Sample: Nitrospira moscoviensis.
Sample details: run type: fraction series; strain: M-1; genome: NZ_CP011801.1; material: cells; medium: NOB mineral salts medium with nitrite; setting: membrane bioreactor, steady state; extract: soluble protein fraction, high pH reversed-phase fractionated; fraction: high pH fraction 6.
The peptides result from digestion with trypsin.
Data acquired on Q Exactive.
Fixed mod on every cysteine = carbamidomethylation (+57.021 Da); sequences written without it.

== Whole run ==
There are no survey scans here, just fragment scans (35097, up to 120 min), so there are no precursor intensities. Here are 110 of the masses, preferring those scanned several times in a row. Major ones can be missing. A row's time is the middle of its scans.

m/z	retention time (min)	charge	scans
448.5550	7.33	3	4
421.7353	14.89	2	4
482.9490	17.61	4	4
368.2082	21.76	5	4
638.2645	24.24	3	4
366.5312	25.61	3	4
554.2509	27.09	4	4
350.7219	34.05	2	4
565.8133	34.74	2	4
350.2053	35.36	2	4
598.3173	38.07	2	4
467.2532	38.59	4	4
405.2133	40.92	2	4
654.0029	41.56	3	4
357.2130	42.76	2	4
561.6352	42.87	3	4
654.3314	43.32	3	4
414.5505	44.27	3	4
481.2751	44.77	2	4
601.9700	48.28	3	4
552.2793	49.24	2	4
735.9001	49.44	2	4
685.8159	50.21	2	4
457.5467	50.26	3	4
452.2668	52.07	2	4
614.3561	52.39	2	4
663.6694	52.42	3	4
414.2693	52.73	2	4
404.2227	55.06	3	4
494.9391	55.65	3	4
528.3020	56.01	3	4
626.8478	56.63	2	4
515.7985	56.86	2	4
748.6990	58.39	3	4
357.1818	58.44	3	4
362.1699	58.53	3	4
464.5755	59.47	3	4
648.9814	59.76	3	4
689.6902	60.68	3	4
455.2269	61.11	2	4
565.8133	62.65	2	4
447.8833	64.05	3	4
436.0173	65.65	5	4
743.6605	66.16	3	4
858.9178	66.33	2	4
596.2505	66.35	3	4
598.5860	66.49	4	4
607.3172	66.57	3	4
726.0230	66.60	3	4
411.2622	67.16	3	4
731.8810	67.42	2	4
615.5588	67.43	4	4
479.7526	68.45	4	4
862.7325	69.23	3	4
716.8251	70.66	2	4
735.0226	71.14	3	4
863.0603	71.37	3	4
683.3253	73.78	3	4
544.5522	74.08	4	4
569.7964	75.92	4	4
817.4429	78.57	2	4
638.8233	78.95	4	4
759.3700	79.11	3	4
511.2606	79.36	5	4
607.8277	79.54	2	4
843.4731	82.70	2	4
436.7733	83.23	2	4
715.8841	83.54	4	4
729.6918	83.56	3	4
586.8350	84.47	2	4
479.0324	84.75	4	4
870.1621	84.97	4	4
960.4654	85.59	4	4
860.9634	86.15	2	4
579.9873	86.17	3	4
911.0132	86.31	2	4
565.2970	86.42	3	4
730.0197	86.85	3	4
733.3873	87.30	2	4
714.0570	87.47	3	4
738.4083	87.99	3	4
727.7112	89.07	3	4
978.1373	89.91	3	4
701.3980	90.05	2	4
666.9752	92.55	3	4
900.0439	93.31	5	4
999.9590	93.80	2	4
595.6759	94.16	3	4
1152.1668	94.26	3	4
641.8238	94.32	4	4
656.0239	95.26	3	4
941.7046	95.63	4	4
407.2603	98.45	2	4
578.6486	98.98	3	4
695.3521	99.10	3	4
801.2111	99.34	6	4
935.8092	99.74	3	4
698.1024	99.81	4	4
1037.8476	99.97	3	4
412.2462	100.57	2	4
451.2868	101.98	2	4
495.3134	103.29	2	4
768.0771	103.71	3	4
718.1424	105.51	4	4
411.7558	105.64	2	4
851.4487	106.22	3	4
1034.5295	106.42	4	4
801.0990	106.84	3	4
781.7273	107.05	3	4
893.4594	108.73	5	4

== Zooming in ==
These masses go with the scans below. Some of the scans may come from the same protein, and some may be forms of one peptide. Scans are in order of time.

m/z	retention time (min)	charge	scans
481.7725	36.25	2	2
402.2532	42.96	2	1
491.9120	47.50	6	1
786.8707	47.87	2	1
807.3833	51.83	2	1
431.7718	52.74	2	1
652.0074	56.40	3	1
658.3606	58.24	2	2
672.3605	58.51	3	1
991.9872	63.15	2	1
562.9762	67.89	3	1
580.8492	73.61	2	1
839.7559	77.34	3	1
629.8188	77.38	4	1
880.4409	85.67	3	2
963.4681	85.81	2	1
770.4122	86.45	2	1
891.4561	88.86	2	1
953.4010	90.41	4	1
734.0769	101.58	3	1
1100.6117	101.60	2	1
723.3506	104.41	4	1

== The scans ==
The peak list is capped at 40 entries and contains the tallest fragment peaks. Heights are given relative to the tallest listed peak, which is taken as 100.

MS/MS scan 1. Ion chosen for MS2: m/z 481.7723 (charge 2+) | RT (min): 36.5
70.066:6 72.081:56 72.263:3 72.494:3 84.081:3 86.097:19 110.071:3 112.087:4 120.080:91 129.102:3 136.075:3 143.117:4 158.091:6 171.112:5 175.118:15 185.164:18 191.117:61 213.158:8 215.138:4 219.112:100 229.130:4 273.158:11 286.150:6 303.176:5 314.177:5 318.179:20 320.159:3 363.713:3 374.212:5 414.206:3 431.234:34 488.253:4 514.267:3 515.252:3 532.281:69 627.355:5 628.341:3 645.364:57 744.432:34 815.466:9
Annotation:
175.118	y1 +R
303.176	y3 +GA
374.212	y4 +A
431.234	y5 +G
532.281	y6 +T
645.364	y7 +L
744.432	y8 +V
815.466	y9 +A
219.112	b2 +FA
318.179	b3 +V
158.091	y1-17
229.130	y2-17
286.150	y3-17
414.206	y5-17
514.267	y6-18
515.252	y6-17
627.355	y7-18
628.341	y7-17
314.177	y7-18^2+
363.713	y8-18^2+
191.117	a2
143.117	internal AV-28
171.112	internal AV
185.164	internal VL-28
213.158	internal VL
215.138	internal LT
72.081	immonium V
86.097	immonium L/I
112.087	immonium R-17
120.080	immonium F
Best match: FAVLTGAGAR [99%]
Source protein: Serine--tRNA ligase (serS, A0A0K2GAW0)

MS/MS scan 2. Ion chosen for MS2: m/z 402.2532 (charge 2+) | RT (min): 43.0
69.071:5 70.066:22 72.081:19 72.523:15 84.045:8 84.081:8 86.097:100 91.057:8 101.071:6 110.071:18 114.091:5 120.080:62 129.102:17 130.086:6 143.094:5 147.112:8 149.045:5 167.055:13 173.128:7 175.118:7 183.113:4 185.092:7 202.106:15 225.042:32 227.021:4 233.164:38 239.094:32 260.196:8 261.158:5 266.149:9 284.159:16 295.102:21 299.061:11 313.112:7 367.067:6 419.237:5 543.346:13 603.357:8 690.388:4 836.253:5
Annotation:
147.112	y1 +K
260.196	y2 +L
543.346	y5 +PSV
261.158	b2 +FI
129.102	y1-18
130.086	y1-17
233.164	a2
185.092	internal PS
266.149	internal PSV-18
284.159	internal PSV
70.066	immonium P
72.081	immonium V
84.081	immonium K-17
86.097	immonium L/I
120.080	immonium F
Best match: FIPSVLK [80%]
Source protein: Ribulose-phosphate 3-epimerase (cbbE, A0A0K2G709), if the peptide is right

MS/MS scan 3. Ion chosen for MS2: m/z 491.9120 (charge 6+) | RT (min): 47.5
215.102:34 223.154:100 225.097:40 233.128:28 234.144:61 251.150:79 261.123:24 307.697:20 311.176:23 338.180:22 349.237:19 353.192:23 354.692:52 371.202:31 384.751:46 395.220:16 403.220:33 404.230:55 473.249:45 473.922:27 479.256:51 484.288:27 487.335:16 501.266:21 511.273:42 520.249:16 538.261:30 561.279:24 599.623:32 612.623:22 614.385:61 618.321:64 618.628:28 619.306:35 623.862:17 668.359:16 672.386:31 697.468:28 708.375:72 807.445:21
Annotation: no ion series assigned
Best match: no reliable match
A peptide near this m/z would explain some peaks: HIESAIGHRPHVTMDDGADVVSHLHSK [z=6] - y2 234.144, b2 251.150, y3 371.202, y4 484.288, b5 538.261, y6 708.375, y7 807.445

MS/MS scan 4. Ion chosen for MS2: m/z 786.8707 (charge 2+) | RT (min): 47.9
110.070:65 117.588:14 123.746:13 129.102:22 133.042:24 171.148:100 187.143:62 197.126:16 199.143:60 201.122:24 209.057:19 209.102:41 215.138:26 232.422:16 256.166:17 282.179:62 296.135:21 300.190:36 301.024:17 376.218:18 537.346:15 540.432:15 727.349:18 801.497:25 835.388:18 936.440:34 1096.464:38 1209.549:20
Annotation:
376.218	y4
727.349	y7 +M[Oxidation]GF
199.143	b2 +VV
300.190	b3 +T
129.102	y1-18
201.122	y2-17
835.388	y9-64
936.440	y10-64
1209.549	y12-64
282.179	b3-18
171.148	a2
133.042	immonium C(cam)
Best match: VVTLCTGDM[Oxidation]GFSAAK [90%]
Source protein: Serine--tRNA ligase (serS, A0A0K2GAW0)

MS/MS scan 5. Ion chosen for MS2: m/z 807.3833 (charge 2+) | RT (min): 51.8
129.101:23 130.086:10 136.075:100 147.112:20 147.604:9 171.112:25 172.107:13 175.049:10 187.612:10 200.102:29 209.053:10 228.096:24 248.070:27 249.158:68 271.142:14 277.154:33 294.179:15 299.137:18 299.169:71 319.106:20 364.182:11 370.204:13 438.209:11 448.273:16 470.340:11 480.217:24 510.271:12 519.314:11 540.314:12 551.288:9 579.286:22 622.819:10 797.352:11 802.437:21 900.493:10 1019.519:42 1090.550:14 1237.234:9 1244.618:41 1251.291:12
Annotation:
147.112	y1 +K
294.179	y2 +F
540.314	y4 +VF
1019.519	y9
510.271	y9^2+
1090.550	y10 +A
277.154	b2 +YL
364.182	b3 +S
129.101	y1-18
130.086	y1-17
249.158	a2
319.106	internal SCA
480.217	internal PSSAH
579.286	internal PSSAHV
136.075	immonium Y
Best match: YLSCAPSSAHVFFK [90%]
Source protein: Glycosyltransferase (NITMOv2_4084, A0A0K2GIN6)

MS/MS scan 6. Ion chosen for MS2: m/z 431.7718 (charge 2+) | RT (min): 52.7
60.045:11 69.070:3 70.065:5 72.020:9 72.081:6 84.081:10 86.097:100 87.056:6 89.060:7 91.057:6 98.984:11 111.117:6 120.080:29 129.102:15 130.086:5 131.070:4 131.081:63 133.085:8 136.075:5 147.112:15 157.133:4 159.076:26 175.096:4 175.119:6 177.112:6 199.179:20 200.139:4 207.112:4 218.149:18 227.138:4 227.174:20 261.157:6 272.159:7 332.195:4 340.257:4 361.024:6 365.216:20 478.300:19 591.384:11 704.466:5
Annotation:
147.112	y1 +K
218.149	y2 +A
365.216	y3 +F
478.300	y4 +I
591.384	y5 +I
704.466	y6 +L
159.076	b2 +SA
272.159	b3 +L
129.102	y1-18
130.086	y1-17
200.139	y2-18
60.045	a1
131.081	a2
199.179	internal LI-28
227.174	internal LI
261.157	internal IF
332.195	internal IFA
340.257	internal LII
84.081	immonium K-17
86.097	immonium L/I
120.080	immonium F
Best match: SALIIFAK [99%]
Source protein: Glycosyltransferase (NITMOv2_4084, A0A0K2GIN6)

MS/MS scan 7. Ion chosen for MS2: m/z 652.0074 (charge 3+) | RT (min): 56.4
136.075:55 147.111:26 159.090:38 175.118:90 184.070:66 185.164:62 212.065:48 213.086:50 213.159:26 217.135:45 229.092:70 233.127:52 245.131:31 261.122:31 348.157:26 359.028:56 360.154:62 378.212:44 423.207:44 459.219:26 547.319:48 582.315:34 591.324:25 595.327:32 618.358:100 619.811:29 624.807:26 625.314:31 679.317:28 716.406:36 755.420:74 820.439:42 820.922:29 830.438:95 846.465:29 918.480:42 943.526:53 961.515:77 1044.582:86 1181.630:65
Annotation:
175.118	y1 +R
716.406	y8
830.438	y9 +N
943.526	y10 +L
1044.582	y11 +T
1181.630	y12 +H
591.324	y12^2+
820.439	y16^2+
619.811	b11^2+
582.315	y12-18^2+
360.154	internal PDF
Best match: DAKPDFVHTLNGSGLAVGR [90%]
Source protein: Serine--tRNA ligase (serS, A0A0K2GAW0)

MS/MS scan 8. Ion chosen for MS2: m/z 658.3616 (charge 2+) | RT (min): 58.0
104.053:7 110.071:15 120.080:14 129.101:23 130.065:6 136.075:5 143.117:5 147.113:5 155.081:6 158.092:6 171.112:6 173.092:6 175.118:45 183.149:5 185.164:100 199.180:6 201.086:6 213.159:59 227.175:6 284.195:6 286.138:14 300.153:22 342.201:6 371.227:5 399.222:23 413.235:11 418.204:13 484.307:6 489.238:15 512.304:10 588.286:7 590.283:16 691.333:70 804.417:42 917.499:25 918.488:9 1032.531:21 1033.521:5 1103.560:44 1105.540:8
Annotation:
175.118	y1 +R
418.204	y4 +GAD
489.238	y5 +A
590.283	y6 +T
691.333	y7 +T
804.417	y8 +I
917.499	y9 +L
1032.531	y10 +D
1103.560	y11 +A
213.159	b2 +LV
284.195	b3 +A
399.222	b4 +D
512.304	b5 +L
158.092	y1-17
185.164	a2
371.227	a4
484.307	a5
143.117	internal VA-28
155.081	internal TA-18
171.112	internal VA
173.092	internal TA
199.180	internal LI-28
227.175	internal LI
286.138	internal VAD
300.153	internal ADL
342.201	internal DLI
413.235	internal ADLI
Best match: LVADLITTAGADR [99%]
Source protein: Ribose-phosphate pyrophosphokinase (prsA, A0A0K2G8Y7)

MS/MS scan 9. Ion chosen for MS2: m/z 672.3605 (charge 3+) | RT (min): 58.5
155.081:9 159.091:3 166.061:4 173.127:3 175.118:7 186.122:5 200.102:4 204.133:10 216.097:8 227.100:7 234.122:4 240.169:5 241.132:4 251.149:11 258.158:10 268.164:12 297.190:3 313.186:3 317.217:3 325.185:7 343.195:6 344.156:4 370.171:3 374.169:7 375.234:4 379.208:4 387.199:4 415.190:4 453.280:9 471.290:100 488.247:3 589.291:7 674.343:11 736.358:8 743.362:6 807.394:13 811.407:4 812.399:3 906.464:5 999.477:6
Annotation:
175.118	y1 +R
387.199	y3 +PD
488.247	y4 +T
589.291	y5 +T
736.358	y6 +F
807.394	y7 +A
906.464	y8 +V
251.149	b2 +LH
379.208	b3 +Q
370.171	y3-17
Best match: LHQFNKVELVAFTTPDR [99%]
Source protein: Serine--tRNA ligase (serS, A0A0K2GAW0)
Another precursor seems to contribute: SQQAIPEFLSTHPSDVTR [z=3] - b2 216.097, b3 344.156, y3 375.234, b4 415.190, y6 674.343, y7 811.407, y9 999.477

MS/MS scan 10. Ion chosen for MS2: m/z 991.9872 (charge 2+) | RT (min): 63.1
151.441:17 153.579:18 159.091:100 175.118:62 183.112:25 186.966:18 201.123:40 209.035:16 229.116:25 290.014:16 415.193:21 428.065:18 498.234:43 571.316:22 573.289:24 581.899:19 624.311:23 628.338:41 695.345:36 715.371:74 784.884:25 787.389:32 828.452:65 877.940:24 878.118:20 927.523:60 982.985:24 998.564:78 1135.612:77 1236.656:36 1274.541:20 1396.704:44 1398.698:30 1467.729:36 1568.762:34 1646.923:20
Annotation:
175.118	y1 +R
571.316	y5
628.338	y6 +G
715.371	y7 +S
828.452	y8 +L
927.523	y9 +V
998.564	y10 +A
1135.612	y11 +H
1236.656	y12 +T
1396.704	y13 +C
1467.729	y14 +A
1568.762	y15 +T
784.884	y15^2+
877.940	y16^2+ +W
229.116	b2 +EV
415.193	b3 +W
498.234	b4-18
201.123	a2
982.985	p-18^2+
159.091	immonium W
Best match: EVWTACTHAVLSGPALDR [99%]
Source protein: Ribose-phosphate pyrophosphokinase (prsA, A0A0K2G8Y7)

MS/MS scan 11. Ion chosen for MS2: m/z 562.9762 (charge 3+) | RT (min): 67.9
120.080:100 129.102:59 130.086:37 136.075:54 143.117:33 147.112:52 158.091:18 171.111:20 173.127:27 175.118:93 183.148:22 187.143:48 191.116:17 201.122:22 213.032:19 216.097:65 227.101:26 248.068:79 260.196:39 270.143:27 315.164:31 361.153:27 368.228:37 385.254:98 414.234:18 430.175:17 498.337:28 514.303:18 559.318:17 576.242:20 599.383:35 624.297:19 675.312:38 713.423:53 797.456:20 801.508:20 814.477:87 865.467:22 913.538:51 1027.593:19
Annotation:
175.118	y1 +R
385.254	y3 +PL
498.337	y4 +I
599.383	y5 +T
713.423	y6 +N
814.477	y7 +T
913.538	y8 +V
248.068	b2 +SC
361.153	b3 +I
576.242	b5 +SQ
675.312	b6 +V
158.091	y1-17
368.228	y3-17
797.456	y7-17
430.175	b4-18
173.127	internal IS-28
201.122	internal IS
216.097	internal SQ
315.164	internal SQV
414.234	internal SQVV
Best match: SCISQVVVTNTIPLR [99%]
Source protein: Ribose-phosphate pyrophosphokinase (prsA, A0A0K2G8Y7)

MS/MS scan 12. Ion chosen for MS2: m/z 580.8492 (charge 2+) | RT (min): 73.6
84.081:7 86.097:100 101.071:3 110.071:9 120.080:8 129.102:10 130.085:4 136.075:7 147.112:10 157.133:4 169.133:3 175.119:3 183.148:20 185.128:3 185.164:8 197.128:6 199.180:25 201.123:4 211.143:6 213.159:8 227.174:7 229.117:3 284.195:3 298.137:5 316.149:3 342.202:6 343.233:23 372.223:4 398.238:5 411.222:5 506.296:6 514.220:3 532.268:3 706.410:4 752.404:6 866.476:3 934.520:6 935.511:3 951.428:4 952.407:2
Annotation:
147.112	y1 +K
343.233	y3 +PV
506.296	y4 +Y
706.410	y6 +SL
934.520	y8 +DL
227.174	b2 +IL
342.202	b3 +D
129.102	y1-18
130.085	y1-17
199.180	a2
169.133	internal PV-28
197.128	internal PV
201.123	internal LS
229.117	internal LD
298.137	internal DLS-18
316.149	internal DLS
84.081	immonium K-17
86.097	immonium L/I
136.075	immonium Y
Best match: ILDLSLYPVK [99%]
Source protein: Radical SAM superfamily protein (NITMOv2_0499, A0A0K2G7N6)

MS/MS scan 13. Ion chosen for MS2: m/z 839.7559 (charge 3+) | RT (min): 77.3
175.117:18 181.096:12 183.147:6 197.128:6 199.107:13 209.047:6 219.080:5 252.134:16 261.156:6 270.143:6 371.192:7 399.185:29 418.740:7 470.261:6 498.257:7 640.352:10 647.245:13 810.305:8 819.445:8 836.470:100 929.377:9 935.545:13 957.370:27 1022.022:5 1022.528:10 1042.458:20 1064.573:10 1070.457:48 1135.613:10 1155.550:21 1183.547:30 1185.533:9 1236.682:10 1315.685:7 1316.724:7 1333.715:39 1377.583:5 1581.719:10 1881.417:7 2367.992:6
Annotation:
175.117	y1 +R
640.352	y5
836.470	y7 +PV
418.740	y7^2+
935.545	y8 +V
1064.573	y9 +E
1135.613	y10 +A
1236.682	y11 +T
1333.715	y12 +P
647.245	b5
810.305	b6 +Y
957.370	b7 +F
1070.457	b8 +L
1183.547	b9 +I
1581.719	b13
819.445	y7-17
270.143	b2-18
929.377	a7
1042.458	a8
1155.550	a9
181.096	internal PT-18
197.128	internal VP
199.107	internal PT
261.156	internal FL
399.185	internal PTAE
498.257	internal PTAEV
Best match: MRDEDYFLIPTAEVPVTNLHR selected as M+1 [99%]
Source protein: Serine--tRNA ligase (serS, A0A0K2GAW0)

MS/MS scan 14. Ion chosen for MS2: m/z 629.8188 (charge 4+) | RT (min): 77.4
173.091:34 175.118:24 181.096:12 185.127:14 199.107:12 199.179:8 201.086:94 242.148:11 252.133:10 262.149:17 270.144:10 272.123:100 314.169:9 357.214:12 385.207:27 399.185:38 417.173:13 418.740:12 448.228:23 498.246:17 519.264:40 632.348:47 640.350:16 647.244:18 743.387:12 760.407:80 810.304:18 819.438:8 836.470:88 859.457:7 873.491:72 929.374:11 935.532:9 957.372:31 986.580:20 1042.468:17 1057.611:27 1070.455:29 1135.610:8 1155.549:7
Annotation:
175.118	y1 +R
640.350	y5
836.470	y7 +PV
418.740	y7^2+
935.532	y8 +V
1135.610	y10 +AE
647.244	b5
810.304	b6 +Y
957.372	b7 +F
1070.455	b8 +L
819.438	y7-17
929.374	a7
1042.468	a8
252.133	internal PTA-18
270.144	internal PTA
399.185	internal PTAE
Best match: MRDEDYFLIPTAEVPVTNLHR [90%]
Source protein: Serine--tRNA ligase (serS, A0A0K2GAW0)
Another precursor seems to contribute: AEALLQLAWSR [z=2] - b2 201.086, y2 262.149, b3 272.123, b4 385.207, y3 448.228, y4 519.264, y5 632.348, y6 760.407, y7 873.491, y8 986.580, y9 1057.611

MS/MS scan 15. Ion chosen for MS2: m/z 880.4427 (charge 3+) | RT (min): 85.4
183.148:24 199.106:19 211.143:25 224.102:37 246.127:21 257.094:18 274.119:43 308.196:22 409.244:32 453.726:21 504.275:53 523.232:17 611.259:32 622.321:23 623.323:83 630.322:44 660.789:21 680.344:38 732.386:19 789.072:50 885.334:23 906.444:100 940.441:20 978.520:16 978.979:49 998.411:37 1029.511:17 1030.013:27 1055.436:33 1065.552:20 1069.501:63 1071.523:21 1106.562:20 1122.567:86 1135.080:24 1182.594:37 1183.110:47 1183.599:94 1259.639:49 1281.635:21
Annotation:
504.275	y4
732.386	y6 +LD
978.520	y8 +FV
1065.552	y9 +S
1122.567	y10 +G
1259.639	y11 +H
630.322	y11^2+
978.979	y18^2+
1029.511	y19^2+ +T
1183.110	y22^2+ +PPL
789.072	y22^3+
274.119	b2 +LC
246.127	a2
308.196	internal PPL
409.244	internal PPLT
1030.013	y19^2+ isotope
Best match: LCPPLTPDEAATLHGSFVLDTVER selected as M+1 [90%]
Source protein: Glycosyltransferase (NITMOv2_4084, A0A0K2GIN6)

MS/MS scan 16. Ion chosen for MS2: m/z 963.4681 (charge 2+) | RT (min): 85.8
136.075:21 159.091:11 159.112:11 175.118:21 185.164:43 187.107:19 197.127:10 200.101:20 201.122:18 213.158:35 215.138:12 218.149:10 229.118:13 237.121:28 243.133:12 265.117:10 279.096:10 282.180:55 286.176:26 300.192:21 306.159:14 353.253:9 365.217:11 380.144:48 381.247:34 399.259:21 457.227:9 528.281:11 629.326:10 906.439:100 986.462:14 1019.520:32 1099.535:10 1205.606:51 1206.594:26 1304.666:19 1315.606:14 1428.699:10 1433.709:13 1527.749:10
Annotation:
175.118	y1 +R
906.439	y7
1019.520	y8 +L
1205.606	y9 +W
1304.666	y10 +V
1433.709	y11 +E
265.117	b2 +TY
380.144	b3 +D
1099.535	b9-18
1315.606	b11-17
237.121	a2
201.122	internal DI-28
215.138	internal IE-28
229.118	internal DI
243.133	internal IE
279.096	internal YD
457.227	internal DIEV
136.075	immonium Y
159.091	immonium W
Best match: TYDIEVWLPSQQQYR [99%]
Source protein: Serine--tRNA ligase (serS, A0A0K2GAW0)
Another precursor seems to contribute: VISVVITDLNENTYFAK [z=2] - b2 213.158, y2 218.149, b3 300.192, y3 365.217, b4 399.259, y4 528.281, y5 629.326, y12 1428.699

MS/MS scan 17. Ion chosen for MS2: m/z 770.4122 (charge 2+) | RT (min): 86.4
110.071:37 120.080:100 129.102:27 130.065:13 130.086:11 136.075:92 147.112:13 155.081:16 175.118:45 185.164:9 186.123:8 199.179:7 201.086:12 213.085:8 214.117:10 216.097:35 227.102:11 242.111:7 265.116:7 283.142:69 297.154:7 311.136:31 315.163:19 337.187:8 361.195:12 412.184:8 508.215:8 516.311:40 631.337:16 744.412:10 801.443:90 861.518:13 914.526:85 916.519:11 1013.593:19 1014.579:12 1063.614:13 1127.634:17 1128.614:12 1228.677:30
Annotation: no ion series assigned
Best match: no reliable match

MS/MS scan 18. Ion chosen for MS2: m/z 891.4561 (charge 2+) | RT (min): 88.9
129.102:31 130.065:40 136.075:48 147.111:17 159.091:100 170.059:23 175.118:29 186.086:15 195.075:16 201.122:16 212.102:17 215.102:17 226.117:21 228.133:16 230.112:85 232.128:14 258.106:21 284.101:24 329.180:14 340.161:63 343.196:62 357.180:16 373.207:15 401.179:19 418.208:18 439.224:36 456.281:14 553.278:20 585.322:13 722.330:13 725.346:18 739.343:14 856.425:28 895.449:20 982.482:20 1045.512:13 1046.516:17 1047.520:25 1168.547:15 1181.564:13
Annotation: no ion series assigned
Best match: unknown

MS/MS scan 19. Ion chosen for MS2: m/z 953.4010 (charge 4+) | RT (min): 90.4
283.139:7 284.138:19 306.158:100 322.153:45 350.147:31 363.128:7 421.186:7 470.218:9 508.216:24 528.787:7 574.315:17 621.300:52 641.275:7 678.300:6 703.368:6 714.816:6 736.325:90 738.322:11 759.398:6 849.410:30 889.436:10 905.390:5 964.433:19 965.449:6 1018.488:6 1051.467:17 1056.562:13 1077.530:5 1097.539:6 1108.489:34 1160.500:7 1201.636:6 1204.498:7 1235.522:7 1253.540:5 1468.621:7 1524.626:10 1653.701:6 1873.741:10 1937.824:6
Annotation: no ion series assigned
Best match: none found

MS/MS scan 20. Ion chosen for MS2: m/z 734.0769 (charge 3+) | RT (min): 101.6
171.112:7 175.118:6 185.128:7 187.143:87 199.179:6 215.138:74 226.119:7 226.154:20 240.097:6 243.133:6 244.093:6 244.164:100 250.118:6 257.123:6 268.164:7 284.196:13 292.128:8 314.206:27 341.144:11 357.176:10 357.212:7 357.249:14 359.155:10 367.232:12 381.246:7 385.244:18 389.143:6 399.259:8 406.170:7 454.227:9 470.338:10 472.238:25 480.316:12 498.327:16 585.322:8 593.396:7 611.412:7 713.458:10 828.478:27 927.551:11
Annotation:
244.164	y2 +PK
357.249	y3 +I
470.338	y4 +L
713.458	y7 +GSV
828.478	y8 +D
927.551	y9 +V
215.138	b2 +TL
314.206	b3 +V
385.244	b4 +A
498.327	b5 +L
611.412	b6 +L
226.154	y2-18
367.232	b4-18
480.316	b5-18
593.396	b6-18
187.143	a2
171.112	internal VA
185.128	internal AL
243.133	internal LE
244.093	internal EN
257.123	internal QQ
284.196	internal LVA
292.128	internal YQ
357.176	internal LEN
357.212	internal GSVL
359.155	internal VDGS
406.170	internal NYQ
Best match: TLVALLENYQQVDGSVLIPK [99%]
Source protein: Serine--tRNA ligase (serS, A0A0K2GAW0)

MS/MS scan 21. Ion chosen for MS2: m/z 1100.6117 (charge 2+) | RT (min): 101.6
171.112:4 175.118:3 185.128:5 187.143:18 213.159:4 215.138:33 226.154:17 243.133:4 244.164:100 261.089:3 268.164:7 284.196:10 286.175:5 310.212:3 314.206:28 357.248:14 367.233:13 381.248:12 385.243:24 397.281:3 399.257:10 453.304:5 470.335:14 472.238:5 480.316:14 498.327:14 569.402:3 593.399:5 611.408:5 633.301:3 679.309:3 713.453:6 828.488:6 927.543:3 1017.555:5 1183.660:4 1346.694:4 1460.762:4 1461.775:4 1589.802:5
Same neutral mass as scan 20, at another charge and at about the same time. The peaks in common include that scan's b5, b6, y2, y3, y4, y7, y8 and y9.
Annotation:
244.164	y2 +PK
357.248	y3 +I
470.335	y4 +L
569.402	y5 +V
713.453	y7 +GS
828.488	y8 +D
927.543	y9 +V
1183.660	y11 +QQ
1460.762	y13 +NY
1589.802	y14 +E
215.138	b2 +TL
314.206	b3 +V
385.243	b4 +A
498.327	b5 +L
611.408	b6 +L
1017.555	b9 +ENY
226.154	y2-18
453.304	y4-17
367.233	b4-18
480.316	b5-18
593.399	b6-18
187.143	a2
171.112	internal VA
185.128	internal AL
213.159	internal LV
243.133	internal LE
284.196	internal LVA
397.281	internal LVAL
1461.775	y13 isotope
Best match: TLVALLENYQQVDGSVLIPK [99%]
Source protein: Serine--tRNA ligase (serS, A0A0K2GAW0)

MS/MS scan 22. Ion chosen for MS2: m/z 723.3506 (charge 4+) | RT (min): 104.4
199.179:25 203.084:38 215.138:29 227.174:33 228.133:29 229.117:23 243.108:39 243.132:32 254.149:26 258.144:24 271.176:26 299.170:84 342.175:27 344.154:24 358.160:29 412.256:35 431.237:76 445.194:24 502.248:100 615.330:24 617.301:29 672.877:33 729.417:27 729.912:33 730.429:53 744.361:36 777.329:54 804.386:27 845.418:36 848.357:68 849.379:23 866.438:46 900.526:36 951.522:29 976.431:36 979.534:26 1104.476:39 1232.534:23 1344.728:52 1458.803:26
Annotation:
431.237	y4
617.301	y6 +AD
777.329	y7 +C
848.357	y8 +A
976.431	y9 +Q
1104.476	y11 +GA
1232.534	y12 +Q
299.170	b3 +NAL
412.256	b4 +L
271.176	a3
Best match: NALLLDDMIDTAGTIVQGAQACADQGAR selected as M+2 [90%]
Source protein: Ribose-phosphate pyrophosphokinase (prsA, A0A0K2G8Y7)

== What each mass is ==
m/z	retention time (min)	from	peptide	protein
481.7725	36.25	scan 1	FAVLTGAGAR	serS
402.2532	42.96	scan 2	FIPSVLK (uncertain)	cbbE, if the peptide is right
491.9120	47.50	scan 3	unknown	-
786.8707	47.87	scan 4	VVTLCTGDM[Oxidation]GFSAAK	serS
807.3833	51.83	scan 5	YLSCAPSSAHVFFK	Glycosyltransferase (A0A0K2GIN6)
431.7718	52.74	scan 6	SALIIFAK	Glycosyltransferase (A0A0K2GIN6)
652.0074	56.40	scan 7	DAKPDFVHTLNGSGLAVGR	serS
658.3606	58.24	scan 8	LVADLITTAGADR	prsA
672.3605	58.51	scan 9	LHQFNKVELVAFTTPDR	serS
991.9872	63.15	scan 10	EVWTACTHAVLSGPALDR	prsA
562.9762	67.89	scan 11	SCISQVVVTNTIPLR	prsA
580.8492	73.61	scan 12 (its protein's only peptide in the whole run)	ILDLSLYPVK	Radical SAM superfamily protein (A0A0K2G7N6) (rests on one peptide)
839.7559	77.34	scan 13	MRDEDYFLIPTAEVPVTNLHR selected as M+1	serS
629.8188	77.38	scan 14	MRDEDYFLIPTAEVPVTNLHR	serS
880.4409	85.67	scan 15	LCPPLTPDEAATLHGSFVLDTVER selected as M+1	Glycosyltransferase (A0A0K2GIN6)
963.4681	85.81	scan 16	TYDIEVWLPSQQQYR	serS
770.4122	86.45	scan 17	unknown	-
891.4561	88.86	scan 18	unknown	-
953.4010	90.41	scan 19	unknown	-
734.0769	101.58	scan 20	TLVALLENYQQVDGSVLIPK	serS
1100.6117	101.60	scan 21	TLVALLENYQQVDGSVLIPK	serS
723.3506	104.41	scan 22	NALLLDDMIDTAGTIVQGAQACADQGAR selected as M+2	prsA

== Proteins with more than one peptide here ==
- Scans 1, 4, 7, 9, 13, 14, 16, 20 and 21: 7 peptides of Serine--tRNA ligase (serS, A0A0K2GAW0). These scans cover residues 162-171, 220-240, 277-293, 318-347 and 375-413 of its 428 residues.
- Scans 5, 6 and 15: 3 peptides of Glycosyltransferase (NITMOv2_4084, A0A0K2GIN6). These scans cover residues 14-21, 32-55 and 70-83 of its 250 residues.
- Scans 8, 10, 11 and 22: 4 peptides of Ribose-phosphate pyrophosphokinase (prsA, A0A0K2G8Y7). These scans cover residues 112-124, 214-259 and 263-277 of its 313 residues.